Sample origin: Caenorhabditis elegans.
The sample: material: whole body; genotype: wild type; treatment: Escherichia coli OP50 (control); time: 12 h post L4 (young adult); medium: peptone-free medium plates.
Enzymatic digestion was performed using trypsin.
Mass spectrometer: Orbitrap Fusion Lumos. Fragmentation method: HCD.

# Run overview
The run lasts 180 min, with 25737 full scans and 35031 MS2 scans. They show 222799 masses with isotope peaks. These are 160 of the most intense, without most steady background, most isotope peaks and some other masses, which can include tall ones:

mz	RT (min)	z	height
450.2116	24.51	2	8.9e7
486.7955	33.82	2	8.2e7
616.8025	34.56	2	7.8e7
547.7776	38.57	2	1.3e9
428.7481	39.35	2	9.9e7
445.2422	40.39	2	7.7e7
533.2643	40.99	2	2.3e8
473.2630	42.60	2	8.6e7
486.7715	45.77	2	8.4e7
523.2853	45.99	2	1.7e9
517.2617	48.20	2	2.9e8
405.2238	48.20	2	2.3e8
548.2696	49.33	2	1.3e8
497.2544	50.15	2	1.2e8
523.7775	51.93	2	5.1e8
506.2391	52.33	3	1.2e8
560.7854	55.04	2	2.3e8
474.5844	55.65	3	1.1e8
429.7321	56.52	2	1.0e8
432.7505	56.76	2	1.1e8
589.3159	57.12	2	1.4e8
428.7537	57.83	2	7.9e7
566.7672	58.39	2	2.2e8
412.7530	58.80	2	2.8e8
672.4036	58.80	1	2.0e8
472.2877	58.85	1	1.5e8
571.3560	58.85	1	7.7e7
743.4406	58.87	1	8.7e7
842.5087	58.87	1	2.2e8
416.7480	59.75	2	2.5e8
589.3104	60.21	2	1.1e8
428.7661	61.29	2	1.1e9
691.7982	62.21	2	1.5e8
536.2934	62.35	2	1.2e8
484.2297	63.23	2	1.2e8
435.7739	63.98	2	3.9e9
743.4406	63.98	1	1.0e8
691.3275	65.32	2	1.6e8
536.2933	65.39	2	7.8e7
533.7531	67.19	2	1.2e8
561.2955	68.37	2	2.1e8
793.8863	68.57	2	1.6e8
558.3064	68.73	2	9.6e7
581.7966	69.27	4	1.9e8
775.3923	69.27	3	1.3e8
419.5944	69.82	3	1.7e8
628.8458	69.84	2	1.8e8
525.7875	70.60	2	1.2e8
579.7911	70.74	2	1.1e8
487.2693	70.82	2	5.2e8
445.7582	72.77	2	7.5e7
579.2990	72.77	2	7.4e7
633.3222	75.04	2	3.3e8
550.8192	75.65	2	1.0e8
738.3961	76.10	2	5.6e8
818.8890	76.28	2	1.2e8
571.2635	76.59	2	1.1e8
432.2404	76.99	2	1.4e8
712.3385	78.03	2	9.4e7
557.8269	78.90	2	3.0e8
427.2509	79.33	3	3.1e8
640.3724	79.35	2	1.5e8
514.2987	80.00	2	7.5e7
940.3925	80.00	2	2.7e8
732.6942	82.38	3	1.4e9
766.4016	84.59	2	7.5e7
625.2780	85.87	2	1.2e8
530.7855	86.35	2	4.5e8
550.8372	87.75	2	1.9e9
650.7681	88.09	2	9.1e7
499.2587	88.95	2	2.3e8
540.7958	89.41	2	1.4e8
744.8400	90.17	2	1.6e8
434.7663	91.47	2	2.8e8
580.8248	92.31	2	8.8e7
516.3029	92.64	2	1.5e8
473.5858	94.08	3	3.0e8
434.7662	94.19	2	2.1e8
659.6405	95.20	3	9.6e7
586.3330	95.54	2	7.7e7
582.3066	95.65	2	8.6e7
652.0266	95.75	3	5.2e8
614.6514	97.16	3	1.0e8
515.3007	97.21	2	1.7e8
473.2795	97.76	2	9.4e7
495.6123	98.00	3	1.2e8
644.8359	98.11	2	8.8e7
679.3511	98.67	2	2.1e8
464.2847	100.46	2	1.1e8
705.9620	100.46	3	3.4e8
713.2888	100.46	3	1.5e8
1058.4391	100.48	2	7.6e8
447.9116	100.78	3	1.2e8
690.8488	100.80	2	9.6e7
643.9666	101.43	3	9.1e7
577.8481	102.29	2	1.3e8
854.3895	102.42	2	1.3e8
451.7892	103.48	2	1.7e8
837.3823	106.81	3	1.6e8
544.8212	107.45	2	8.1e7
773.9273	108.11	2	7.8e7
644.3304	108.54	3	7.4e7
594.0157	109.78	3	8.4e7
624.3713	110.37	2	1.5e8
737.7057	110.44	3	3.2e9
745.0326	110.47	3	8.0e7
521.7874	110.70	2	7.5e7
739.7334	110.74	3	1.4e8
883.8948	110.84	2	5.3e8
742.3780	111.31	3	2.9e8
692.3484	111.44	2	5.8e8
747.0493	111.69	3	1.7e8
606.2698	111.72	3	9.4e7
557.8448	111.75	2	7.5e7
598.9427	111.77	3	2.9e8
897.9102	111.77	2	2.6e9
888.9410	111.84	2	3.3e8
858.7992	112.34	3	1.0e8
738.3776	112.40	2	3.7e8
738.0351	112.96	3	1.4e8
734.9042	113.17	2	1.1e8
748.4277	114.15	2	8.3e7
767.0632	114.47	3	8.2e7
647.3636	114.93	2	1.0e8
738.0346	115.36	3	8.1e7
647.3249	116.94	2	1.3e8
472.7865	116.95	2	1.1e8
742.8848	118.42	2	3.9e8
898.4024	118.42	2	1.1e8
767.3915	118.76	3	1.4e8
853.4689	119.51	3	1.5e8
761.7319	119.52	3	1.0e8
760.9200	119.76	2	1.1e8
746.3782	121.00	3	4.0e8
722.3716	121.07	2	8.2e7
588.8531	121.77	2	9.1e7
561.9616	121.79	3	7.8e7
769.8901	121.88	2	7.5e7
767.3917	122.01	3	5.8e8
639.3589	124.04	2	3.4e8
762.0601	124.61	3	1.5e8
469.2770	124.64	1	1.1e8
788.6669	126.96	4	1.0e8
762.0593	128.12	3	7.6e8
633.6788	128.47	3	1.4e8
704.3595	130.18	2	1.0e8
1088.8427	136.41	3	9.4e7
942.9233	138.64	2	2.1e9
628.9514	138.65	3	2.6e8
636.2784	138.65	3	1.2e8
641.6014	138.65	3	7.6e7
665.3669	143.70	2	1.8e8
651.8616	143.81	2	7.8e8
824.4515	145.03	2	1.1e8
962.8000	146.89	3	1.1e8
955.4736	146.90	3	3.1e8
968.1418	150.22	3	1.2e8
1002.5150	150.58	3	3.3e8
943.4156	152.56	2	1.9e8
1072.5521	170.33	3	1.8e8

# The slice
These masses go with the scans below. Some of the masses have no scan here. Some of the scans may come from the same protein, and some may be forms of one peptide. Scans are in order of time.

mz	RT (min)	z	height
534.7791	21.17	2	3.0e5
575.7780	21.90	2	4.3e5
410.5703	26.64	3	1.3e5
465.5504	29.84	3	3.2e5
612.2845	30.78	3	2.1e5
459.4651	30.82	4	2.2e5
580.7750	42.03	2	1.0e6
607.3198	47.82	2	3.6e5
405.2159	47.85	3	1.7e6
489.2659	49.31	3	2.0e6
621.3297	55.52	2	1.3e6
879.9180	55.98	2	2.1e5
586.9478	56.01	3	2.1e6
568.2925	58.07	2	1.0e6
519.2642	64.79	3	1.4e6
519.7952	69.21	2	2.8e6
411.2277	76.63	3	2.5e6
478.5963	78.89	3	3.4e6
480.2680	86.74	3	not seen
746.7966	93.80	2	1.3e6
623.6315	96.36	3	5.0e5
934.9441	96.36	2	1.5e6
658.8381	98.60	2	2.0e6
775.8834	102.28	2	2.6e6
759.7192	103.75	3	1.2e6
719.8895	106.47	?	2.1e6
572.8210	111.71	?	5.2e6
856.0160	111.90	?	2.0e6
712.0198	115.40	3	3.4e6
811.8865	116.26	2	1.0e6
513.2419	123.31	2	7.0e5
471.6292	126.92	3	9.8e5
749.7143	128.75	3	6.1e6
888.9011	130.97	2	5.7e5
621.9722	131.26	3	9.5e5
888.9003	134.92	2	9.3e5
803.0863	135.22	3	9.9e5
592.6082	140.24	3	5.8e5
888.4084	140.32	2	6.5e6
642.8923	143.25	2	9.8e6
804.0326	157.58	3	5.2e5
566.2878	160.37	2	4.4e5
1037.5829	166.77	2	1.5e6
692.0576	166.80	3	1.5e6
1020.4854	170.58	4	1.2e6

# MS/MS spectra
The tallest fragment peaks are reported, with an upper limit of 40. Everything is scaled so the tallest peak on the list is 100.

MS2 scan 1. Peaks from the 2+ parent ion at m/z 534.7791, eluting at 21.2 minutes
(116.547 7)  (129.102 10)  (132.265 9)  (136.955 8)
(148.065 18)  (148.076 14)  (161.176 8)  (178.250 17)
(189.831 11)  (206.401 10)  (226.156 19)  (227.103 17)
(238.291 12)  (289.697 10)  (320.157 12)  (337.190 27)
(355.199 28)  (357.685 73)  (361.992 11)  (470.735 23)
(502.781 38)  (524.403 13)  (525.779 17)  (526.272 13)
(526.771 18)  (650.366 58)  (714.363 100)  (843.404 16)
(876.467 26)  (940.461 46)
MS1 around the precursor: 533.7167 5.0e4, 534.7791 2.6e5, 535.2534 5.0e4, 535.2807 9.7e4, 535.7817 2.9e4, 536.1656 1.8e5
Suggested sequence: KPEPPTM(+15.99)PR
Match probability: 90%
Fragment annotation:
* 226.156 = b2
* 227.103 = int(PE)
* 337.190 = b3-H2O
* 355.199 = b3
* 357.685 = y6²⁺
* 470.735 = y8²⁺
* 502.781 = precursor-CH4SO²⁺
* 525.779 = precursor-H2O²⁺
* 526.272 = precursor-NH3²⁺
* 526.771 = precursor-NH3²⁺ 13C
* 650.366 = y6-CH4SO
* 714.363 = y6
* 843.404 = y7
* 876.467 = y8-CH4SO
* 940.461 = y8

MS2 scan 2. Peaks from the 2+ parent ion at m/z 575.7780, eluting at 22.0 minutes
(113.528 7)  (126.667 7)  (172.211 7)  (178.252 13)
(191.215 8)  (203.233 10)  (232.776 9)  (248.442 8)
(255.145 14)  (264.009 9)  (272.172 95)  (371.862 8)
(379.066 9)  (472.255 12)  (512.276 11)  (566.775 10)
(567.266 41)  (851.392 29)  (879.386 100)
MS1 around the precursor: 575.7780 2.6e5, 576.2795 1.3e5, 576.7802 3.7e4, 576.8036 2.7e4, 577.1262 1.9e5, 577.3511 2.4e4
Suggested sequence: RYETEAEPR
Match probability: 90%
Fragment annotation:
* 255.145 = y2-NH3
* 272.172 = y2
* 472.255 = y4
* 566.775 = precursor-H2O²⁺
* 567.266 = precursor-NH3²⁺
* 851.392 = a7
* 879.386 = b7

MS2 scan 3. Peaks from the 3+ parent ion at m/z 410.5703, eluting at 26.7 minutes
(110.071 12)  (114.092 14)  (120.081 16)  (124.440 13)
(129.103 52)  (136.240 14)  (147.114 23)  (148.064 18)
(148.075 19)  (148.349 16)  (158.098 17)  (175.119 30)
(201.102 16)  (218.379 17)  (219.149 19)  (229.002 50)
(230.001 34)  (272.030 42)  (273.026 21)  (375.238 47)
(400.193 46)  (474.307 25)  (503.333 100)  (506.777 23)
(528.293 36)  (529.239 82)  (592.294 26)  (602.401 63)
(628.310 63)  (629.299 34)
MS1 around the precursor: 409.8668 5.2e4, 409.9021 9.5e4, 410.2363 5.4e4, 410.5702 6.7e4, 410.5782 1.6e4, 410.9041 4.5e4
Suggested sequence: RNEEVVSIRK
Match probability: 99%
Fragment annotation:
* 129.103 = y1-H2O
* 147.114 = y1
* 400.193 = b3
* 503.333 = y4
* 528.293 = y9-H2O²⁺
* 529.239 = b4
* 602.401 = y5
* 628.310 = b5

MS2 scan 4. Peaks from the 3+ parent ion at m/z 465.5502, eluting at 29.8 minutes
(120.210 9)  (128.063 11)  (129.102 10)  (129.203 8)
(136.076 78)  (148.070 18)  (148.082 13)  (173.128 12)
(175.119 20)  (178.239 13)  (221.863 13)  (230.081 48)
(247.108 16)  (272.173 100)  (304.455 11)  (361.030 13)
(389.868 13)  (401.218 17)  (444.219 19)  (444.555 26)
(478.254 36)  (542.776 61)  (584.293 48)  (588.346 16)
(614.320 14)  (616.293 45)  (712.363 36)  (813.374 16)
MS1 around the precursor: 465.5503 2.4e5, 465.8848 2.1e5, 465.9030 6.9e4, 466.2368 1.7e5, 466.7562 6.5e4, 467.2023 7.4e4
Suggested sequence: YM(+15.99)ESRPVDEPR
Match probability: 99%
Fragment annotation:
* 136.076 = imm(Y)
* 175.119 = y1
* 247.108 = b2-CH4SO
* 272.173 = y2
* 401.218 = y3
* 444.219 = precursor-CH4SO³⁺
* 444.555 = precursor-CH4SO³⁺ 13C
* 478.254 = y8²⁺
* 542.776 = y9²⁺
* 584.293 = y10-CH4SO²⁺
* 616.293 = y10²⁺
* 712.363 = y6

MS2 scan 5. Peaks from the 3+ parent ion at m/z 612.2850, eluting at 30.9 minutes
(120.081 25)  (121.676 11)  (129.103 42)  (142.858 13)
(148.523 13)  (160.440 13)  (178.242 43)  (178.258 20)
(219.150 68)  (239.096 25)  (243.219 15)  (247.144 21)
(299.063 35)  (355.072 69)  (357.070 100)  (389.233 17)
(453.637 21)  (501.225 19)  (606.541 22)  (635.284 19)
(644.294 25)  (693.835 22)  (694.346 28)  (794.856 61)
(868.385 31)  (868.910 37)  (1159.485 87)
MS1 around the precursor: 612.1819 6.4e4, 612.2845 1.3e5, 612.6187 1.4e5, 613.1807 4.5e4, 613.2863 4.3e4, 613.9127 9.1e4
Suggested sequence: VFSDVKPGTSSGGDHGC(+57.02)K
Match probability: 90%
Fragment annotation:
* 120.081 = imm(F)
* 129.103 = y1-H2O
* 219.150 = a2
* 247.144 = b2
* 501.225 = y4
* 635.284 = y13-H2O²⁺
* 644.294 = y13²⁺
* 693.835 = y14²⁺
* 794.856 = y16²⁺
* 868.385 = y17²⁺
* 1159.485 = y12

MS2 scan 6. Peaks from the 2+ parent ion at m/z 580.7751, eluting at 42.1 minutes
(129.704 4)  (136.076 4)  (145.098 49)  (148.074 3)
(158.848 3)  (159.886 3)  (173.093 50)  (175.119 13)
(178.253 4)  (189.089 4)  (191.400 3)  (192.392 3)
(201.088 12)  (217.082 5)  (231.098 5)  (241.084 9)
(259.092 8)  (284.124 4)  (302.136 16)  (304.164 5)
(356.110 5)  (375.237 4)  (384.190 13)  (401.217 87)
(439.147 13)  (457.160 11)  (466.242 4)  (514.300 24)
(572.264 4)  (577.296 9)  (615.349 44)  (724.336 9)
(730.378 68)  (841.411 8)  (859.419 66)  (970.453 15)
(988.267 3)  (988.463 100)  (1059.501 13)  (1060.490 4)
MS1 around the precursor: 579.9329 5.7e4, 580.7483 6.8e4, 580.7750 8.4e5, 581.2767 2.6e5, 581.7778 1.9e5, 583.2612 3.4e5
Suggested sequence: TAEEDTLPER
Match probability: 99%
Fragment annotation:
* 145.098 = a2
* 173.093 = b2
* 175.119 = y1
* 189.089 = int(DT-CO)
* 201.088 = int(AE)
* 217.082 = int(DT)
* 231.098 = int(EE-CO)
* 241.084 = int(EE-H2O)
* 259.092 = int(EE)
* 284.124 = b3-H2O
* 302.136 = b3
* 304.164 = y2
* 384.190 = y3-NH3
* 401.217 = y3
* 514.300 = y4
* 572.264 = precursor-NH3²⁺
* 615.349 = y5
* 730.378 = y6
* 841.411 = y7-H2O
* 859.419 = y7
* 970.453 = y8-H2O
* 988.463 = y8
* 1059.501 = y9

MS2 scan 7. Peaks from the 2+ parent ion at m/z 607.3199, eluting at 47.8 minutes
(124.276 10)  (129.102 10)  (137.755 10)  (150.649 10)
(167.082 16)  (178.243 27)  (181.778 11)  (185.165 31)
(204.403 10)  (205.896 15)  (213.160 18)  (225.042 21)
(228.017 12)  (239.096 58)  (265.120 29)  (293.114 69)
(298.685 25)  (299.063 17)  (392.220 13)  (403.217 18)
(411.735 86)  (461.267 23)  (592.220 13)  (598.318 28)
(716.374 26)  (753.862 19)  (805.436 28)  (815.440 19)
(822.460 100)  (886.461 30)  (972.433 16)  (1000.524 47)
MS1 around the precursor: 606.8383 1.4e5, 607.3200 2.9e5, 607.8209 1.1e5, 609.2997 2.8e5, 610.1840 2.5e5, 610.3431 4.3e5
Suggested sequence: EYVPEAPRPR
Match probability: 90%
Fragment annotation:
* 265.120 = a2
* 293.114 = b2
* 298.685 = y5²⁺
* 403.217 = y7-NH3²⁺
* 411.735 = y7²⁺
* 461.267 = y8²⁺
* 598.318 = precursor-H2O²⁺
* 805.436 = y7-NH3
* 822.460 = y7

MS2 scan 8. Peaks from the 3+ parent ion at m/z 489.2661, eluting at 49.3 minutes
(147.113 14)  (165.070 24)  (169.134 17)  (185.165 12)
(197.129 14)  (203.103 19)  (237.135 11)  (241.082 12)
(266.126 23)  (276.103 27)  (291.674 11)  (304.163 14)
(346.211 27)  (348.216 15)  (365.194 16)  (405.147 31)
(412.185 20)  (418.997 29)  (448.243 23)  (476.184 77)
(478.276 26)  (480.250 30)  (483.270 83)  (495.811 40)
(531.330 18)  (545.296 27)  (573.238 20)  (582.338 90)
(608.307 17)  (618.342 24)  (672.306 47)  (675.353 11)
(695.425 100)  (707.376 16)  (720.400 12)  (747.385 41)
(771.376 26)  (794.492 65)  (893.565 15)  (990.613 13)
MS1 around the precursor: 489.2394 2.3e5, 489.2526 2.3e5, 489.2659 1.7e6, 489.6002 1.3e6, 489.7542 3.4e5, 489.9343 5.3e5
Suggested sequence: M(+15.99)QEAPVVIVHQAK
Match probability: 99%
Fragment annotation:
* 147.113 = y1
* 169.134 = int(PV-CO)
* 197.129 = int(PV)
* 237.135 = int(VH)
* 266.126 = int(HQ)
* 276.103 = b2
* 291.674 = y5²⁺
* 346.211 = y3
* 348.216 = y6²⁺
* 365.194 = int(VHQ)
* 405.147 = b3
* 412.185 = b4-CH4SO
* 476.184 = b4
* 483.270 = y4
* 495.811 = y9²⁺
* 531.330 = y10²⁺
* 573.238 = b5
* 582.338 = y5
* 608.307 = b6-CH4SO
* 672.306 = b6
* 695.425 = y6
* 707.376 = b7-CH4SO
* 771.376 = b7
* 794.492 = y7
* 893.565 = y8
* 990.613 = y9

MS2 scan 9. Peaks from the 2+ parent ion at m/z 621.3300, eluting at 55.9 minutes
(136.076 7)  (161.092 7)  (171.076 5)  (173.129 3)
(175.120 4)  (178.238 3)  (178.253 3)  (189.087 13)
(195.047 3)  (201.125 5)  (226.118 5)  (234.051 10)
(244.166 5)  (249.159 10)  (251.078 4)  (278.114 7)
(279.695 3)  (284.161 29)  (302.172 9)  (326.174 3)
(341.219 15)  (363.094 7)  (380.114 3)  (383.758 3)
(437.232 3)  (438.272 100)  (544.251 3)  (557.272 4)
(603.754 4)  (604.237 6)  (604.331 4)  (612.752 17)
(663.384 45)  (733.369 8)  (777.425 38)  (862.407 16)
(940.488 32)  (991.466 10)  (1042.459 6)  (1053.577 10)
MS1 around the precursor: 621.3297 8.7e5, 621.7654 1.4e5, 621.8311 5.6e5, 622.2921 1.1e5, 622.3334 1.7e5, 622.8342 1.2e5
Suggested sequence: TSLYNPQPPPK
Match probability: 99%
Fragment annotation:
* 136.076 = imm(Y)
* 161.092 = a2
* 171.076 = b2-H2O
* 173.129 = int(SL-CO)
* 189.087 = b2
* 201.125 = int(SL)
* 226.118 = int(PQ)
* 244.166 = y2
* 278.114 = int(YN)
* 284.161 = b3-H2O
* 302.172 = b3
* 341.219 = y3
* 438.272 = y4
* 663.384 = y6
* 777.425 = y7
* 940.488 = y8
* 1053.577 = y9

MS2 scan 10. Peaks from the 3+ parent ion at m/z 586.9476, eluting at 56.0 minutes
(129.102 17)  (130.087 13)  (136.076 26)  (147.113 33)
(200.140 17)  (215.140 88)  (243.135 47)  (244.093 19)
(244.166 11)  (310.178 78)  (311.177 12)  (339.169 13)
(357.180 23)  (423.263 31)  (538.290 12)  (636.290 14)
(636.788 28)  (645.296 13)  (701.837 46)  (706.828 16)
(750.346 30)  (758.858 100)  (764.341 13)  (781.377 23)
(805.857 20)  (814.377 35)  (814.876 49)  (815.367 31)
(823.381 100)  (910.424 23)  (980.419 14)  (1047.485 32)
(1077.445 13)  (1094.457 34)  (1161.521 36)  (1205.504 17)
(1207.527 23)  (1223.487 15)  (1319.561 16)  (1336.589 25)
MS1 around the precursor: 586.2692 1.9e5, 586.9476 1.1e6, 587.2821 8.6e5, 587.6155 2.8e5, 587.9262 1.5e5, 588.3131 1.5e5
Suggested sequence: IENLQNHENEDIYK
Match probability: 99%
Fragment annotation:
* 129.102 = y1-H2O
* 130.087 = y1-NH3
* 136.076 = imm(Y)
* 147.113 = y1
* 215.140 = a2
* 243.135 = b2
* 244.093 = int(EN)
* 310.178 = y2
* 339.169 = b3-H2O
* 357.180 = b3
* 423.263 = y3
* 538.290 = y4
* 636.290 = y10-H2O²⁺
* 636.788 = y10-NH3²⁺
* 645.296 = y10²⁺
* 701.837 = y11²⁺
* 750.346 = y12-NH3²⁺
* 758.858 = y12²⁺
* 764.341 = y6-NH3
* 781.377 = y6
* 814.377 = y13-H2O²⁺
* 814.876 = y13-NH3²⁺
* 823.381 = y13²⁺
* 910.424 = y7
* 1047.485 = y8
* 1161.521 = y9
* 1319.561 = b11-NH3
* 1336.589 = b11

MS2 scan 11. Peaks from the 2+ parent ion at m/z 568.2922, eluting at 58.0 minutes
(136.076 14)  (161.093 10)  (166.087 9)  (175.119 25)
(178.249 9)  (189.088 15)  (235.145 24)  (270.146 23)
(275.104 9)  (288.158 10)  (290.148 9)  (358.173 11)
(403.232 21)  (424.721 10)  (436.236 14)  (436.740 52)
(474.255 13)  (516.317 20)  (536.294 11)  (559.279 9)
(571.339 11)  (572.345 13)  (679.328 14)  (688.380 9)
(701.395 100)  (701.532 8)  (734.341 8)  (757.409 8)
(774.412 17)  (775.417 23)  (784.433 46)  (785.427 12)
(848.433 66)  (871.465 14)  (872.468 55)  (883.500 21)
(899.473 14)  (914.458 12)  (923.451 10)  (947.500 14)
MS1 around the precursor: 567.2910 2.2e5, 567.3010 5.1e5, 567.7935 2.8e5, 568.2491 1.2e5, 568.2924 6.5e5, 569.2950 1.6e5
Suggested sequence: TSVM(+15.99)GQILDR
Match probability: 99%
Fragment annotation:
* 161.093 = a2
* 175.119 = y1
* 189.088 = b2
* 270.146 = b3-H2O
* 288.158 = b3
* 290.148 = y2
* 403.232 = y3
* 424.721 = y7²⁺
* 474.255 = y8²⁺
* 516.317 = y4
* 536.294 = precursor-CH4SO²⁺
* 701.395 = y6
* 784.433 = y7-CH4SO
* 848.433 = y7
* 883.500 = y8-CH4SO
* 947.500 = y8

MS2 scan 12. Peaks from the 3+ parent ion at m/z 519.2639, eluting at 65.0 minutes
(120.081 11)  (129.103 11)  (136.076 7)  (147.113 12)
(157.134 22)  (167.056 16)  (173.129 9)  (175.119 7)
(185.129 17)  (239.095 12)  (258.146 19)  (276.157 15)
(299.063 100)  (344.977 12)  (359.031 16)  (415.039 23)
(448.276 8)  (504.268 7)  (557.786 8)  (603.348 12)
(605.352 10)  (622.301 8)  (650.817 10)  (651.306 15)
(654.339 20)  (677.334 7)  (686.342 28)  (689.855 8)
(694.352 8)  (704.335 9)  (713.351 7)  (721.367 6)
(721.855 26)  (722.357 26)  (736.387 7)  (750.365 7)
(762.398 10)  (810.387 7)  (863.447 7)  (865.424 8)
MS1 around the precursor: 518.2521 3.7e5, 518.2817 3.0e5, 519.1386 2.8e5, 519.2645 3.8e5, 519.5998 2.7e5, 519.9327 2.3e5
Suggested sequence: IAAGENHLVM(+15.99)LDEK
Match probability: 99%
Fragment annotation:
* 129.103 = y1-H2O
* 147.113 = y1
* 157.134 = a2
* 185.129 = b2
* 258.146 = y2-H2O
* 276.157 = y2
* 504.268 = y4
* 557.786 = y9²⁺
* 622.301 = y10²⁺
* 650.817 = y11²⁺
* 651.306 = y5
* 654.339 = y12-CH4SO²⁺
* 677.334 = y12-H2O²⁺
* 686.342 = y12²⁺
* 689.855 = y13-CH4SO²⁺
* 713.351 = y13-NH3²⁺
* 721.855 = y13²⁺
* 722.357 = y13²⁺ 13C
* 750.365 = y6
* 863.447 = y7

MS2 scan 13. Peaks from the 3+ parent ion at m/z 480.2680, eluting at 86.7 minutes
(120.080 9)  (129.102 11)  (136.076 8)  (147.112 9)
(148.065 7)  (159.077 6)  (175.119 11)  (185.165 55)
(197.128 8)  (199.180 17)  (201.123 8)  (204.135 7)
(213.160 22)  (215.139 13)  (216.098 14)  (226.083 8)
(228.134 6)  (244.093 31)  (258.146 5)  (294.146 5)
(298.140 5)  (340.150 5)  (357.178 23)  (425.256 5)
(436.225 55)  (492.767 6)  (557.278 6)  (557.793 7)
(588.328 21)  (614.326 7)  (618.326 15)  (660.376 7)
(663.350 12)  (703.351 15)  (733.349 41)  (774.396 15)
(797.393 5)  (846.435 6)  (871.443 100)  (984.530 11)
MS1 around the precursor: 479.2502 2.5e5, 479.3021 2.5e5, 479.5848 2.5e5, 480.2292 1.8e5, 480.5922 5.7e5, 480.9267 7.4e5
Suggested sequence: KPVEQTTSLPNPK
Match probability: 65%
Fragment annotation:
* 129.102 = y1-H2O
* 147.112 = y1
* 228.134 = y4²⁺
* 357.178 = int(VEQ)
* 436.225 = b8²⁺
* 492.767 = b9²⁺
* 557.793 = y10²⁺
* 871.443 = b8
* 984.530 = b9

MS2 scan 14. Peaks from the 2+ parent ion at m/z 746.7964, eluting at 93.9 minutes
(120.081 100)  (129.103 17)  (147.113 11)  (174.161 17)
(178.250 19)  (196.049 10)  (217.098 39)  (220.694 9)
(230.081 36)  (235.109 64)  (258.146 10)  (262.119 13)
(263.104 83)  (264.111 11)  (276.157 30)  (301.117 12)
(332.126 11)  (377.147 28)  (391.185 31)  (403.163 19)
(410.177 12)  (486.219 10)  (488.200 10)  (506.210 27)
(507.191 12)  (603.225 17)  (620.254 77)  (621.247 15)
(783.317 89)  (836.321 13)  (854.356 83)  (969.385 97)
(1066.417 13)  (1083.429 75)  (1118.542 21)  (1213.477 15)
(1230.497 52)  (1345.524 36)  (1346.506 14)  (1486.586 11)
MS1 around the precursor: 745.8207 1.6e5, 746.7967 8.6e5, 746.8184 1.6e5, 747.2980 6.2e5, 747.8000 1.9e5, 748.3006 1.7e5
Suggested sequence: FDFNDAYNDDEK
Match probability: 99%
Fragment annotation:
* 120.081 = imm(F)
* 129.103 = y1-H2O
* 147.113 = y1
* 235.109 = a2
* 258.146 = y2-H2O
* 262.119 = int(FN)
* 263.104 = b2
* 276.157 = y2
* 301.117 = int(NDA)
* 377.147 = int(DFN)
* 391.185 = y3
* 410.177 = b3
* 488.200 = y4-H2O
* 506.210 = y4
* 507.191 = b4-NH3
* 603.225 = y5-NH3
* 620.254 = y5
* 783.317 = y6
* 854.356 = y7
* 969.385 = y8
* 1083.429 = y9
* 1213.477 = y10-NH3
* 1230.497 = y10
* 1345.524 = y11

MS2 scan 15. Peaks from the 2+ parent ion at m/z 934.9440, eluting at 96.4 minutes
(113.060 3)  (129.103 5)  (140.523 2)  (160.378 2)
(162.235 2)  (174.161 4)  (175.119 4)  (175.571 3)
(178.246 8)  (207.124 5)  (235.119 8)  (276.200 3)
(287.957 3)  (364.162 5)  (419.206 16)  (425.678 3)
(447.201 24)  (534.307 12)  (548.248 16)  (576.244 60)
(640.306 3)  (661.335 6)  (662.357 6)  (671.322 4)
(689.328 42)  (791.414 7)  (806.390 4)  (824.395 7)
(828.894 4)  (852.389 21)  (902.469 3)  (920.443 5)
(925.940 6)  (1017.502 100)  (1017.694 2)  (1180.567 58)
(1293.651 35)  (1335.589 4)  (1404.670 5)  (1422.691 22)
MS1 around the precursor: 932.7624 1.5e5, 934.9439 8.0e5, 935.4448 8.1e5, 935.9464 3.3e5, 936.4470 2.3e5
Suggested sequence: (-17.03)-QTPHELYPEEQPYVR
Match probability: 99%
Fragment annotation:
* 175.119 = y1
* 207.124 = int(PH-CO)
* 235.119 = int(PH)
* 364.162 = int(PHE)
* 419.206 = a4
* 447.201 = b4
* 534.307 = y4
* 548.248 = a5
* 576.244 = b5
* 661.335 = a6
* 662.357 = y5
* 671.322 = b6-H2O
* 689.328 = b6
* 791.414 = y6
* 824.395 = a7
* 852.389 = b7
* 920.443 = y7
* 925.940 = precursor-H2O²⁺
* 1017.502 = y8
* 1180.567 = y9
* 1293.651 = y10
* 1335.589 = b11
* 1404.670 = y11-H2O
* 1422.691 = y11

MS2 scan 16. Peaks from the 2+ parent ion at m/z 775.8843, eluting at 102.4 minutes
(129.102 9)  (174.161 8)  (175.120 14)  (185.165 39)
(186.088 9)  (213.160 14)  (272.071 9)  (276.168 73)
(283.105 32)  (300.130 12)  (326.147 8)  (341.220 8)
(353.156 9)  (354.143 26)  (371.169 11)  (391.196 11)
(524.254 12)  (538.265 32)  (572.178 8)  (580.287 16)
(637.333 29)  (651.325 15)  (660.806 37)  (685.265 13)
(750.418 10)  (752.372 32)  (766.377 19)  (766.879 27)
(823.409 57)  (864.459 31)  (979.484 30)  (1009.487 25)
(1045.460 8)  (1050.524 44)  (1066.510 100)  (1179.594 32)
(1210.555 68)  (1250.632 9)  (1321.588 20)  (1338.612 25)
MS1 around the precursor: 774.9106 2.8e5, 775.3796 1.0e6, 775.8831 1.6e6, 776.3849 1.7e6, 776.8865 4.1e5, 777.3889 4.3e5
Suggested sequence: VIQC(+57.02)ADNLVFDTR
Match probability: 99%
Fragment annotation:
* 175.120 = y1
* 185.165 = a2
* 213.160 = b2
* 276.168 = y2
* 341.220 = b3
* 391.196 = y3
* 538.265 = y4
* 637.333 = y5
* 660.806 = y11-H2O²⁺
* 750.418 = y6
* 766.879 = precursor-H2O²⁺
* 864.459 = y7
* 979.484 = y8
* 1050.524 = y9
* 1210.555 = y10
* 1321.588 = y11-NH3
* 1338.612 = y11

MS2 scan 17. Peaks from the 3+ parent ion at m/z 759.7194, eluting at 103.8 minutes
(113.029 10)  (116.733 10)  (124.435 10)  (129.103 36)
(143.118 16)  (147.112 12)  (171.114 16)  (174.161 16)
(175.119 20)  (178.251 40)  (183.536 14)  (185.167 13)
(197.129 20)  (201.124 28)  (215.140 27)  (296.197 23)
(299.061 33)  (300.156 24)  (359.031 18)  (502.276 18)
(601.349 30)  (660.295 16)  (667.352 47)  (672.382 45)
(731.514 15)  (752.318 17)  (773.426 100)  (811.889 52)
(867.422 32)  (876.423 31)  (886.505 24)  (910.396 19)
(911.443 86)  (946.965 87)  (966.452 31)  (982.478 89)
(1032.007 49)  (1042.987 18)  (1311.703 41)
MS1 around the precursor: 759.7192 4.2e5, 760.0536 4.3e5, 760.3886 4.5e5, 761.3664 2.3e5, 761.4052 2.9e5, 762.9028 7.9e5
Suggested sequence: LTVAAAQSSDPAEQLTAVQQAR with a sodium ion in place of a proton (+21.982 Da) (unlocalised)
Match probability: 90%
Fragment annotation:
* 143.118 = int(VA-CO)
* 171.114 = int(VA)
* 175.119 = y1
* 197.129 = b2-H2O
* 201.124 = int(TV)
* 215.140 = b2
* 296.197 = b3-H2O
* 502.276 = y4
* 601.349 = y5
* 672.382 = y6
* 773.426 = y7
* 811.889 = y15²⁺
* 867.422 = y16-NH3²⁺
* 886.505 = y8
* 911.443 = y17²⁺
* 946.965 = y18²⁺
* 966.452 = b10
* 982.478 = y19²⁺
* 1032.007 = y20²⁺
* 1311.703 = y12

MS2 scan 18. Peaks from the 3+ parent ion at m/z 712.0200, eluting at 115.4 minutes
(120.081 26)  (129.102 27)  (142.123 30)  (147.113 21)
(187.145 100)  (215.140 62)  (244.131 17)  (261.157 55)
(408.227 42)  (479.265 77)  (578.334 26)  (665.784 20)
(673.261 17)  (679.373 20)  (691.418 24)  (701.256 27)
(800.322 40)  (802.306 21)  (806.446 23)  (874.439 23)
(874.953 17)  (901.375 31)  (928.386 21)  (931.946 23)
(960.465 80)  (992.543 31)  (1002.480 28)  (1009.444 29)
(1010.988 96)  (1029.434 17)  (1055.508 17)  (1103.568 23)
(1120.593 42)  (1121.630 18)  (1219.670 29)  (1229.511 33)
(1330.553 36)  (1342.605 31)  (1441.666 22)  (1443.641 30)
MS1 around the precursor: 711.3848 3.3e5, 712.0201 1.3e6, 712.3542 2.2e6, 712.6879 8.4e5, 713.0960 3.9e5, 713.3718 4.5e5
Suggested sequence: ITGDFEDHVQSVDIVAFNK
Match probability: 99%
Fragment annotation:
* 120.081 = imm(F)
* 129.102 = y1-H2O
* 147.113 = y1
* 187.145 = a2
* 215.140 = b2
* 244.131 = y2-NH3
* 261.157 = y2
* 408.227 = y3
* 479.265 = y4
* 578.334 = y5
* 691.418 = y6
* 806.446 = y7
* 874.439 = y15²⁺
* 931.946 = y16²⁺
* 960.465 = y17²⁺
* 992.543 = y9
* 1002.480 = y18-NH3²⁺
* 1010.988 = y18²⁺
* 1103.568 = y10-NH3
* 1120.593 = y10
* 1219.670 = y11
* 1443.641 = b13

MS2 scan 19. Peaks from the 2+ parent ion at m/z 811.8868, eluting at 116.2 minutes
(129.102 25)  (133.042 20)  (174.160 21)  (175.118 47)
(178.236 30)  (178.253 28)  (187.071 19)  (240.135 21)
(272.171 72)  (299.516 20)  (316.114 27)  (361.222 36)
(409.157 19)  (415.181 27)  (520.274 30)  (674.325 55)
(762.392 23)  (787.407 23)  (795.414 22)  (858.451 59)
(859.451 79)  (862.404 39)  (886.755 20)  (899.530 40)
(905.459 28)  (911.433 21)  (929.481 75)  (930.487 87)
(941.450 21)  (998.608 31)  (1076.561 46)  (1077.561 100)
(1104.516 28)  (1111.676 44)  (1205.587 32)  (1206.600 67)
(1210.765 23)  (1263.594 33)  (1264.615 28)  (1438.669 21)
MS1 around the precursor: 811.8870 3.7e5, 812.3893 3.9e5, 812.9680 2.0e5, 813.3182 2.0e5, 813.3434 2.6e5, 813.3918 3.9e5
Suggested sequence: VSAC(+57.02)EFAAIC(+57.02)LEPR
Match probability: 99%
Fragment annotation:
* 133.042 = imm(C(cam))
* 175.118 = y1
* 240.135 = b3-H2O
* 272.171 = y2
* 674.325 = y5
* 787.407 = y6
* 858.451 = y7
* 929.481 = y8
* 930.487 = y8 13C
* 1076.561 = y9
* 1205.587 = y10

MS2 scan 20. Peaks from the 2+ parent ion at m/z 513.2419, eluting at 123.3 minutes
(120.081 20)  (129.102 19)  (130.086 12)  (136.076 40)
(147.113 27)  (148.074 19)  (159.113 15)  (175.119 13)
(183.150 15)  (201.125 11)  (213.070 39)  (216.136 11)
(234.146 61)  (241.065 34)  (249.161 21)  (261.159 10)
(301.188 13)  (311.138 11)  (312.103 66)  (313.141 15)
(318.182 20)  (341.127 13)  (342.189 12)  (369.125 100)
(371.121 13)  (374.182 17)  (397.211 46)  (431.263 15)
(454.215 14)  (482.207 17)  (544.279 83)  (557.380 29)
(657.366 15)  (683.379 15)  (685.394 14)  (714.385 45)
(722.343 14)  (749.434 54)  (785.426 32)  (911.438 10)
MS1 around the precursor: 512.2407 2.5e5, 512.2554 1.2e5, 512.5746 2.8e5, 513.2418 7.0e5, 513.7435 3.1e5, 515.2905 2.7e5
Suggested sequence: C(+39.99)PAGLFYSK
Match probability: 75%
Fragment annotation:
* 120.081 = imm(F)
* 129.102 = y1-H2O
* 130.086 = y1-NH3
* 136.076 = imm(Y)
* 147.113 = y1
* 213.070 = a2
* 216.136 = y2-H2O
* 234.146 = y2
* 241.065 = b2
* 261.159 = int(LF)
* 311.138 = int(FY)
* 312.103 = b3
* 318.182 = int(GLF)
* 341.127 = a4
* 369.125 = b4
* 397.211 = y3
* 454.215 = a5
* 482.207 = b5
* 544.279 = y4
* 657.366 = y5
* 714.385 = y6
* 785.426 = y7

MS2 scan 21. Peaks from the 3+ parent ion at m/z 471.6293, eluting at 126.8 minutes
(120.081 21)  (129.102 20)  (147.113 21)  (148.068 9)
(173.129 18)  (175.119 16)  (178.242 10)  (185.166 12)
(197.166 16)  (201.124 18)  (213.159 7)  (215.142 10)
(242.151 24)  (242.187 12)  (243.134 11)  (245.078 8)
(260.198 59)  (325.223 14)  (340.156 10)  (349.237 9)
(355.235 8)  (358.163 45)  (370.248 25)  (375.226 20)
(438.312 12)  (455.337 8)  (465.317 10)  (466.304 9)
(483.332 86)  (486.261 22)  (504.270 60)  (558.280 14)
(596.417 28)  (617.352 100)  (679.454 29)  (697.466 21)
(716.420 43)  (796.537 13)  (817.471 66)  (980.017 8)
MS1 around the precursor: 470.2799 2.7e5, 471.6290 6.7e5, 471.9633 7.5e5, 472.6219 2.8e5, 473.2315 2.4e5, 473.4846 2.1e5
Suggested sequence: KLQIITVIEDLK
Match probability: 99%
Fragment annotation:
* 129.102 = y1-H2O
* 147.113 = y1
* 173.129 = int(TV-CO)
* 185.166 = int(VI-CO)
* 201.124 = int(TV)
* 213.159 = int(VI)
* 215.142 = int(IT)
* 242.151 = int(LQ)
* 242.187 = b2
* 243.134 = int(IE)
* 245.078 = int(ED)
* 260.198 = y2
* 349.237 = b6²⁺
* 355.235 = int(LQI)
* 358.163 = int(IED)
* 370.248 = b3
* 375.226 = y3
* 455.337 = a4
* 465.317 = b4-H2O
* 466.304 = b4-NH3
* 483.332 = b4
* 486.261 = y4-H2O
* 504.270 = y4
* 596.417 = b5
* 617.352 = y5
* 679.454 = b6-H2O
* 697.466 = b6
* 716.420 = y6
* 796.537 = b7
* 817.471 = y7

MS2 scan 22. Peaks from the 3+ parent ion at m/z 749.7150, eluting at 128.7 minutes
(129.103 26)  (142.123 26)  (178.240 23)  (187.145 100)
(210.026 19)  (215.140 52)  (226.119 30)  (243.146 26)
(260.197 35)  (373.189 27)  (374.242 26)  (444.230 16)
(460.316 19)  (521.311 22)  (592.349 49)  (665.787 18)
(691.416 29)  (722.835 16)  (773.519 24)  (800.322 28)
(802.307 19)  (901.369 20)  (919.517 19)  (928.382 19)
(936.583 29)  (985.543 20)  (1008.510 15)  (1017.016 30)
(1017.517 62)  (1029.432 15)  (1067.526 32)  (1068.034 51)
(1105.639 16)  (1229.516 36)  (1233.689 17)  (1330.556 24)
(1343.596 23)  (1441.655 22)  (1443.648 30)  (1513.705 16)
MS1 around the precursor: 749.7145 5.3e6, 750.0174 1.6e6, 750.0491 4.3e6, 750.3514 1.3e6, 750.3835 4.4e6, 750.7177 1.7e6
Against scan 18, the neutral mass is about 113.09 Da heavier. The peaks in common include scan 18's b2 and b13. Moved by the same mass: scan 18's y1 to 260.197 (y2 here), y2 to 374.242 (y3 here), y3 to 521.311 (y4 here), y4 to 592.349 (y5 here), y5 to 691.416 (y6 here).
Suggested sequence: ITGDFEDHVQSVDIVAFNKI
Match probability: 99%
Fragment annotation:
* 187.145 = a2
* 215.140 = b2
* 243.146 = int(NK)
* 260.197 = y2
* 374.242 = y3
* 521.311 = y4
* 592.349 = y5
* 691.416 = y6
* 919.517 = y8
* 1017.016 = y18²⁺
* 1017.517 = y18²⁺ 13C
* 1067.526 = y19²⁺
* 1068.034 = y19²⁺ 13C
* 1105.639 = y10
* 1233.689 = y11
* 1443.648 = b13

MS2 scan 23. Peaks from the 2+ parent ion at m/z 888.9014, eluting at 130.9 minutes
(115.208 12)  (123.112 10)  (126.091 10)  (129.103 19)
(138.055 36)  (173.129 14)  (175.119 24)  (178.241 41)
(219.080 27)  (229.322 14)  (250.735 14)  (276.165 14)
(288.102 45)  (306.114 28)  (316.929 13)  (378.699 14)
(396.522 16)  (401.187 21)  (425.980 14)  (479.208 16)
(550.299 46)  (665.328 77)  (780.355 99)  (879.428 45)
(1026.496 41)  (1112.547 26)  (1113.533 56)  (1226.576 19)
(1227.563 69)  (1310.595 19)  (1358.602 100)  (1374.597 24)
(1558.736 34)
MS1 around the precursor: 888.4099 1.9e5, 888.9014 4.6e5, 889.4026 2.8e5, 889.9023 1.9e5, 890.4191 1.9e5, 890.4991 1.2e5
Suggested sequence: AM(+15.99)SIMNSFVN(+0.98)DVFER
Match probability: 99%
Fragment annotation:
* 175.119 = y1
* 219.080 = b2
* 288.102 = b3-H2O
* 306.114 = b3
* 401.187 = b4-H2O
* 550.299 = y4
* 665.328 = y5
* 780.355 = y6
* 879.428 = y7
* 1026.496 = y8
* 1113.533 = y9
* 1227.563 = y10
* 1358.602 = y11
* 1558.736 = y13

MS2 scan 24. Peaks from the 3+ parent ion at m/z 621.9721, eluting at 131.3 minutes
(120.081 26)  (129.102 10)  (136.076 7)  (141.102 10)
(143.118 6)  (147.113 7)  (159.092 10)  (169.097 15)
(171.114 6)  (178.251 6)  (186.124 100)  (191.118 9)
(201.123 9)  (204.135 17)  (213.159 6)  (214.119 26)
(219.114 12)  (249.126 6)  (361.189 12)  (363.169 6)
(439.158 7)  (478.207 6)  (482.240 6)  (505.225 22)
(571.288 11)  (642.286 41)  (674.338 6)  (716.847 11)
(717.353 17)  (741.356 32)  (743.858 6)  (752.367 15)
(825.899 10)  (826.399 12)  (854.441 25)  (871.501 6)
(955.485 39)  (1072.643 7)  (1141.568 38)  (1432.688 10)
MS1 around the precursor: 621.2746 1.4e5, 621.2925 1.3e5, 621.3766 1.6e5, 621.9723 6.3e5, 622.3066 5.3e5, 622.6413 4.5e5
Suggested sequence: NVFASGFWTIVHGEDGK
Match probability: 99%
Fragment annotation:
* 120.081 = imm(F)
* 129.102 = y1-H2O
* 147.113 = y1
* 159.092 = imm(W)
* 186.124 = a2
* 191.118 = int(FA-CO)
* 204.135 = y2
* 213.159 = int(IV)
* 214.119 = b2
* 219.114 = int(FA)
* 361.189 = b3
* 363.169 = int(FASG)
* 439.158 = int(HGED)
* 478.207 = int(SGFW)
* 505.225 = y5
* 571.288 = y10²⁺
* 642.286 = y6
* 716.847 = y13²⁺
* 717.353 = y13²⁺ 13C
* 741.356 = y7
* 743.858 = y14-NH3²⁺
* 752.367 = y14²⁺
* 825.899 = y15²⁺
* 826.399 = y15²⁺ 13C
* 854.441 = y8
* 955.485 = y9
* 1141.568 = y10
* 1432.688 = y13

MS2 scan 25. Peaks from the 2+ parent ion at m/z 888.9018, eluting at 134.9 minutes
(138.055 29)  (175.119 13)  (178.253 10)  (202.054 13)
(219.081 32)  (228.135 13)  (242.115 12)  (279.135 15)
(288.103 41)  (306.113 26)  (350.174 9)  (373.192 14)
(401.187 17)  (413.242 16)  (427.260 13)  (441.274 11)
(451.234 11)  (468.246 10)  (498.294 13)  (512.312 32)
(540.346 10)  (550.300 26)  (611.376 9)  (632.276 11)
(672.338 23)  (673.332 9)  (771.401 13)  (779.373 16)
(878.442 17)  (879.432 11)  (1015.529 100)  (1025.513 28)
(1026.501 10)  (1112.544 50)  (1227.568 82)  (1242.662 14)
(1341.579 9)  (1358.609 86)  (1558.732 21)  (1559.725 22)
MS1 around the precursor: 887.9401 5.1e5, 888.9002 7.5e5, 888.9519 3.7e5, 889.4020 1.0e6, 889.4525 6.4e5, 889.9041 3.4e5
The same precursor as scan 23, but 4 min later. A modification may sit on another residue here, which would move the fragments between the two sites. The peaks in common include that scan's b2, b3, y1, y4, y10, y11 and y13.
Suggested sequence: AM(+15.99)SIMN(+0.98)SFVNDVFER
Match probability: 99%
Fragment annotation:
* 175.119 = y1
* 219.081 = b2
* 242.115 = b3-CH4SO
* 288.103 = b3-H2O
* 306.113 = b3
* 401.187 = b4-H2O
* 451.234 = y3
* 550.300 = y4
* 779.373 = y6
* 878.442 = y7
* 1025.513 = y8
* 1112.544 = y9
* 1227.568 = y10
* 1341.579 = y11-NH3
* 1358.609 = y11
* 1558.732 = y13
* 1559.725 = y13 13C

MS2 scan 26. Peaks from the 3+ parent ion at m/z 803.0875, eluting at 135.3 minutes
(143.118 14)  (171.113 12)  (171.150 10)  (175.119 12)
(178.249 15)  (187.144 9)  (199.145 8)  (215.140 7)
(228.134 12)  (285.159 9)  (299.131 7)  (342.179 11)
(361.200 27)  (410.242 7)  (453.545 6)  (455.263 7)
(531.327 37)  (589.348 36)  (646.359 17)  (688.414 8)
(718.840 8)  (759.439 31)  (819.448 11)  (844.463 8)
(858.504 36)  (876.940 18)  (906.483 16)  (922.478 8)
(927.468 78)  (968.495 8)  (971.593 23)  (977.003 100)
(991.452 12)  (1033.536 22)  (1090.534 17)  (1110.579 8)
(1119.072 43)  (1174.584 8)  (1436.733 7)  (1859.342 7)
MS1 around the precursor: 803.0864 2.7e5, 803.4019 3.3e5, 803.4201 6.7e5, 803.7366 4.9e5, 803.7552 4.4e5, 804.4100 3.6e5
Suggested sequence: AVGNIVTGTDEQTQLVLDSGVLR, carrying a sodium ion in place of a proton (+21.982 Da) at an undetermined site
Match probability: 90%
Fragment annotation:
* 143.118 = a2
* 171.113 = b2
* 175.119 = y1
* 228.134 = b3
* 285.159 = int(GNI)
* 342.179 = b4
* 455.263 = b5
* 531.327 = y5
* 646.359 = y6
* 759.439 = y7
* 858.504 = y8
* 876.940 = y16²⁺
* 927.468 = y17²⁺
* 968.495 = y18-NH3²⁺
* 971.593 = y9
* 977.003 = y18²⁺
* 1033.536 = y19²⁺
* 1119.072 = y21²⁺

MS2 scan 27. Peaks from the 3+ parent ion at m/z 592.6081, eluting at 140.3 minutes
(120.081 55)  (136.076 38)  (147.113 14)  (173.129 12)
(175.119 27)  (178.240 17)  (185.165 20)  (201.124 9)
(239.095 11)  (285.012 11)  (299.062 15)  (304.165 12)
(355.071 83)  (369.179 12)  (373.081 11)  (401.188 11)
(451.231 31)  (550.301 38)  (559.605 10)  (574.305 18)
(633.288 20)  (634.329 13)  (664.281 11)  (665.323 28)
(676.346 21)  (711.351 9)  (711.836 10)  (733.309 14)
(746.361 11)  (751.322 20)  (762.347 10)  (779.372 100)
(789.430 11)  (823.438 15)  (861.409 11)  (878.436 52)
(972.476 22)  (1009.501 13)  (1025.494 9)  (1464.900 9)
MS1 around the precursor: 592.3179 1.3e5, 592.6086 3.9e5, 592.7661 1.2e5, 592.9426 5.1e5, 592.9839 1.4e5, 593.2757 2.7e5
Relative to scan 23, the neutral mass is about 0.99 Da lighter. Shared peaks include scan 23's y1, y4 and y5. Shifted by that mass: that scan's y6 to 779.372, y7 to 878.436, y8 to 1025.494.
Suggested sequence: AM(+15.99)SIMNSFVNDVFER
Match probability: 85%
Not ruled out: AMSIM(+15.99)NSFVNDVFER - 15%
Fragment annotation (first sequence):
* 120.081 = imm(F)
* 173.129 = int(SI-CO)
* 175.119 = y1
* 201.124 = int(SI)
* 304.165 = y2
* 401.188 = b4-H2O
* 451.231 = y3
* 550.301 = y4
* 664.281 = b6
* 665.323 = y5
* 733.309 = b7-H2O
* 751.322 = b7
* 762.347 = y6-NH3
* 779.372 = y6
* 861.409 = y7-NH3
* 878.436 = y7
* 1025.494 = y8

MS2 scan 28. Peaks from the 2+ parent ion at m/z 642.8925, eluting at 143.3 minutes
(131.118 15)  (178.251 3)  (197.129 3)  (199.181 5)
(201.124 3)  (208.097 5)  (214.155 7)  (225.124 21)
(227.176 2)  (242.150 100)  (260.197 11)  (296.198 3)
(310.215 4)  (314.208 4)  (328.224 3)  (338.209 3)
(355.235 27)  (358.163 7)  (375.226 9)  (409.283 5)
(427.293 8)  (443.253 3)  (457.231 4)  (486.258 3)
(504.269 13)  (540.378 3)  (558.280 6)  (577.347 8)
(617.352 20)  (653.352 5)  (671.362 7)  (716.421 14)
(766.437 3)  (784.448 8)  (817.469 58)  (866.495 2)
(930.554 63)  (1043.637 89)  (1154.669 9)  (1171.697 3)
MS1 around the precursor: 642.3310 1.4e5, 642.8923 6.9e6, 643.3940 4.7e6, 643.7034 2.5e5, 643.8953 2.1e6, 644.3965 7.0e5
Relative to scan 21, this peptide measures about 128.10 Da lighter. Recurring here: that scan's y2, y3, y4, y5, y6 and y7. Moved by the same mass: that scan's b3 to 242.150 (b2 here), b4 to 355.235 (b3 here).
Suggested sequence: LQIITVIEDLK
Match probability: 99%
Fragment annotation:
* 199.181 = int(II-CO)
* 201.124 = int(TV)
* 214.155 = a2
* 225.124 = b2-NH3
* 227.176 = int(II)
* 242.150 = b2
* 260.197 = y2
* 296.198 = int(ITV-H2O)
* 310.215 = int(IIT-H2O)
* 314.208 = int(ITV)
* 328.224 = int(IIT)
* 338.209 = b3-NH3
* 355.235 = b3
* 358.163 = int(IED)
* 375.226 = y3
* 427.293 = int(IITV)
* 443.253 = int(TVIE)
* 457.231 = int(VIED)
* 486.258 = y4-H2O
* 504.269 = y4
* 577.347 = y10-H2O²⁺
* 617.352 = y5
* 716.421 = y6
* 817.469 = y7
* 930.554 = y8
* 1043.637 = y9
* 1154.669 = y10-NH3
* 1171.697 = y10

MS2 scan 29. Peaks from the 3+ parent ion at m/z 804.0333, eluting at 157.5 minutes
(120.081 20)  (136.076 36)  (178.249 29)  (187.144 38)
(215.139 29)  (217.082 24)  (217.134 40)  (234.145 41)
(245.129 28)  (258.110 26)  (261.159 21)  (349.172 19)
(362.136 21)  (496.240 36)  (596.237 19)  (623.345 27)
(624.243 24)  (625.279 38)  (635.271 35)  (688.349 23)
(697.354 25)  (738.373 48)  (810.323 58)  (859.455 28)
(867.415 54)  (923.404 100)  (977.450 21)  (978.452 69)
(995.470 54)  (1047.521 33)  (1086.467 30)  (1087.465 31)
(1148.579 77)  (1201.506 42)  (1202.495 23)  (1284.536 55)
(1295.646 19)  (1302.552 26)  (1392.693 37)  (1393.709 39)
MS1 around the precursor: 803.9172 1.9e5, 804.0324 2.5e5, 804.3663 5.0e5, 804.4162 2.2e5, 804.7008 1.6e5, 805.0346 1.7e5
Suggested sequence: DDQQHWLYDTIQEIEFDSK
Match probability: 99%
Fragment annotation:
* 120.081 = imm(F)
* 136.076 = imm(Y)
* 187.144 = int(TI-CO)
* 215.139 = int(TI)
* 217.082 = int(DT)
* 234.145 = y2
* 258.110 = int(QE)
* 349.172 = y3
* 496.240 = y4
* 624.243 = b5
* 625.279 = y5
* 738.373 = y6
* 810.323 = b6
* 867.415 = y7
* 923.404 = b7
* 977.450 = y8-H2O
* 978.452 = y8-NH3
* 995.470 = y8
* 1086.467 = b8
* 1087.465 = b8 13C
* 1201.506 = b9
* 1284.536 = b10-H2O
* 1302.552 = b10

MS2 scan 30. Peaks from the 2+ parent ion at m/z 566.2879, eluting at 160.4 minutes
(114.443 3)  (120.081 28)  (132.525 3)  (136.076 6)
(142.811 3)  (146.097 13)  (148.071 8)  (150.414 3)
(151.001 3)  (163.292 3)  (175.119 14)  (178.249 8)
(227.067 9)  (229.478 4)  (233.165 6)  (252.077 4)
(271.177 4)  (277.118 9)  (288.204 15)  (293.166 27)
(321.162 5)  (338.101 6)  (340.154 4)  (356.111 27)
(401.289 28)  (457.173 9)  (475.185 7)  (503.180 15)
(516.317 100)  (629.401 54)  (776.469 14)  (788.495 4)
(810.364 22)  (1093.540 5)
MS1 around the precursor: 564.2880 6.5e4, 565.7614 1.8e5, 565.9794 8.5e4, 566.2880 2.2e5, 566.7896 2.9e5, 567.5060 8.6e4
Suggested sequence: (-17.03)-QDEFIDLLR
Match probability: 99%
Fragment annotation:
* 120.081 = imm(F)
* 175.119 = y1
* 227.067 = b2
* 271.177 = y2-NH3
* 277.118 = int(EF)
* 288.204 = y2
* 338.101 = b3-H2O
* 356.111 = b3
* 401.289 = y3
* 475.185 = a4
* 503.180 = b4
* 516.317 = y4
* 629.401 = y5
* 776.469 = y6

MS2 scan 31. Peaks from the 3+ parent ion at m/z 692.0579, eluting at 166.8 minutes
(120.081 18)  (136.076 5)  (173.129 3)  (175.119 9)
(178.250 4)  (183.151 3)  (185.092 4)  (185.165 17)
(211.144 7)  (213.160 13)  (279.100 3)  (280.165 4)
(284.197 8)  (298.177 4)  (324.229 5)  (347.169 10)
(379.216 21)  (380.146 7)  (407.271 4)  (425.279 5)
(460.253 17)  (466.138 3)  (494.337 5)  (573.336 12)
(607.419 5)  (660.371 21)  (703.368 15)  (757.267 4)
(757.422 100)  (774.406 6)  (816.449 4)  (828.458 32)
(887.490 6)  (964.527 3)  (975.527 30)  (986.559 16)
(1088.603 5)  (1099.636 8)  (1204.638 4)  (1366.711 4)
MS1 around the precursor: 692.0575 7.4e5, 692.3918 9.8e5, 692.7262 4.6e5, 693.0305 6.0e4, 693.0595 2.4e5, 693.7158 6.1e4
Suggested sequence: LVAPLLTYDLFAPSIIGDR
Match probability: 99%
Fragment annotation:
* 120.081 = imm(F)
* 136.076 = imm(Y)
* 175.119 = y1
* 183.151 = int(PL-CO)
* 185.092 = int(PS)
* 185.165 = a2
* 211.144 = int(PL)
* 213.160 = b2
* 279.100 = int(YD)
* 280.165 = int(PSI-H2O)
* 284.197 = b3
* 298.177 = int(PSI)
* 324.229 = int(PLL)
* 347.169 = y3
* 379.216 = y7²⁺
* 380.146 = int(TYD)
* 425.279 = int(PLLT)
* 460.253 = y4
* 494.337 = b5
* 573.336 = y5
* 607.419 = b6
* 660.371 = y6
* 703.368 = int(PLLTYD)
* 757.422 = y7
* 828.458 = y8
* 975.527 = y9
* 986.559 = b9
* 1088.603 = y10
* 1099.636 = b10
* 1366.711 = y12

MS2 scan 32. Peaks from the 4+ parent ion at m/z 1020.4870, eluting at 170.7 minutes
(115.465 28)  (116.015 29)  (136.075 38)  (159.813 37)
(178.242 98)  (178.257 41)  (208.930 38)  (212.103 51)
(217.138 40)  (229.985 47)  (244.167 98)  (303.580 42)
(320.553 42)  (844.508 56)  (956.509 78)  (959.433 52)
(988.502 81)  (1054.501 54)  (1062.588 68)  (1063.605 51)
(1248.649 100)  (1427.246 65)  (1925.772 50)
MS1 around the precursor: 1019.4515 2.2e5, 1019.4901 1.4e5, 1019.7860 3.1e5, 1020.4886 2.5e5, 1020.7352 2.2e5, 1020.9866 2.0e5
Suggested sequence: none found

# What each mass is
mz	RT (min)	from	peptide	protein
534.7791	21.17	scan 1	KPEPPTM(+15.99)PR	bli-1
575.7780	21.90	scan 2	RYETEAEPR	bli-1
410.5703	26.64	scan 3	RNEEVVSIRK	ima-3
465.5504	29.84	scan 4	YM(+15.99)ESRPVDEPR	bli-1
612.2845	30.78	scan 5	VFSDVKPGTSSGGDHGC(+57.02)K	eef-1B.2
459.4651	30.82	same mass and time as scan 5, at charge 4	VFSDVKPGTSSGGDHGC(+57.02)K	eef-1B.2
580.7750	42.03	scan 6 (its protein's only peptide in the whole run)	TAEEDTLPER	aqp-1 (rests on one peptide)
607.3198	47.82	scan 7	EYVPEAPRPR	bli-1
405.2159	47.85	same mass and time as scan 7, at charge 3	EYVPEAPRPR	bli-1
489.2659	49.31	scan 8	M(+15.99)QEAPVVIVHQAK	ran-3
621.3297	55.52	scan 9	TSLYNPQPPPK	bli-1
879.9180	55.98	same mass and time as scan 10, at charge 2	IENLQNHENEDIYK	ima-3
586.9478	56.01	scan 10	IENLQNHENEDIYK	ima-3
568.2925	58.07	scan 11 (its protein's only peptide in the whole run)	TSVM(+15.99)GQILDR	praf-3 (rests on one peptide)
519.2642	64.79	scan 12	IAAGENHLVM(+15.99)LDEK	ran-3
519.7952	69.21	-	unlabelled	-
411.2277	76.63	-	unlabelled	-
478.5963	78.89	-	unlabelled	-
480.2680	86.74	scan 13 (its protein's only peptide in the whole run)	KPVEQTTSLPNPK (uncertain)	spv-1, if the peptide is right (rests on one peptide)
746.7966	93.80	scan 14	FDFNDAYNDDEK	bli-1
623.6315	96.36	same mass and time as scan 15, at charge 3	(-17.03)-QTPHELYPEEQPYVR	bli-1
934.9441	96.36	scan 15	(-17.03)-QTPHELYPEEQPYVR	bli-1
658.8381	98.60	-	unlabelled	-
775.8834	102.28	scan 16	VIQC(+57.02)ADNLVFDTR	C39D10.7
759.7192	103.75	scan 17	LTVAAAQSSDPAEQLTAVQQAR plus a sodium ion in place of a proton (+21.982 Da), site not determined	ima-3
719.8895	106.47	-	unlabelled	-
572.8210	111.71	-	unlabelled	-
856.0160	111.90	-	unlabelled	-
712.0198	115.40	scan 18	ITGDFEDHVQSVDIVAFNK	eef-1B.2 (or a close relative)
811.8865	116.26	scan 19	VSAC(+57.02)EFAAIC(+57.02)LEPR	C39D10.7
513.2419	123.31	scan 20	C(+39.99)PAGLFYSK (uncertain)	C39D10.7, if the peptide is right
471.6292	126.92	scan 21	KLQIITVIEDLK	eef-1B.2 (or a close relative)
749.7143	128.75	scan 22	ITGDFEDHVQSVDIVAFNKI	eef-1B.2 (or a close relative)
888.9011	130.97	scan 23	AM(+15.99)SIMNSFVN(+0.98)DVFER	his-41 (or a close relative)
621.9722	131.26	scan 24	NVFASGFWTIVHGEDGK	ran-3
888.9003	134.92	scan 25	AM(+15.99)SIMN(+0.98)SFVNDVFER	his-41 (or a close relative)
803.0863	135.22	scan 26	AVGNIVTGTDEQTQLVLDSGVLR + a sodium ion in place of a proton (+21.982 Da) (site open)	ima-3
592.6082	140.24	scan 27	AM(+15.99)SIMNSFVNDVFER (site uncertain)	his-41 (or a close relative)
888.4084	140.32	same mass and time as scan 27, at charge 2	AM(+15.99)SIMNSFVNDVFER (site uncertain)	his-41 (or a close relative)
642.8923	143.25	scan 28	LQIITVIEDLK	eef-1B.2 (or a close relative)
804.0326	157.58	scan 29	DDQQHWLYDTIQEIEFDSK	ran-3
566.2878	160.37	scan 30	(-17.03)-QDEFIDLLR	Peptidase M20 dimerisation domain-containing protein (Q9BL46)
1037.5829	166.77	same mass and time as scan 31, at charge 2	LVAPLLTYDLFAPSIIGDR	ran-3
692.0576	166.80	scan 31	LVAPLLTYDLFAPSIIGDR	ran-3
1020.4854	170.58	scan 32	unlabelled	-

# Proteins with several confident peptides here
- Scans 1, 2, 4, 7, 9, 14 and 15: 7 peptides of Cuticle collagen bli-1 (bli-1, Q09457). These scans cover residues 128-136, 193-203, 565-576, 654-668, 686-695, 715-725 and 769-777 of its 948 residues.
- Scans 3, 10, 17 and 26: 4 peptides of Importin subunit alpha-3 (ima-3, Q19969). These scans cover residues 22-31, 69-90, 300-322 and 455-468 of its 514 residues.
- Scans 5, 18, 21, 22 and 28: 5 peptides of Probable elongation factor 1-beta/1-delta 2 (eef-1B.2, Q9U2H9). These scans cover residues 33-50, 223-234 and 244-263 of its 263 residues. 4 of the peptides could also come from a close relative.
- Scans 8, 12, 24, 29 and 31: 5 peptides of Regulator of chromosome condensation (ran-3, Q18211). These scans cover residues 135-153, 287-299, 305-318, 373-389 and 475-493 of its 569 residues.
- Scans 16 and 19: 2 peptides of Chitin-binding type-2 domain-containing protein (C39D10.7, Q18529). These scans cover residues 365-391 of its 1171 residues. Scan 20 may belong here too.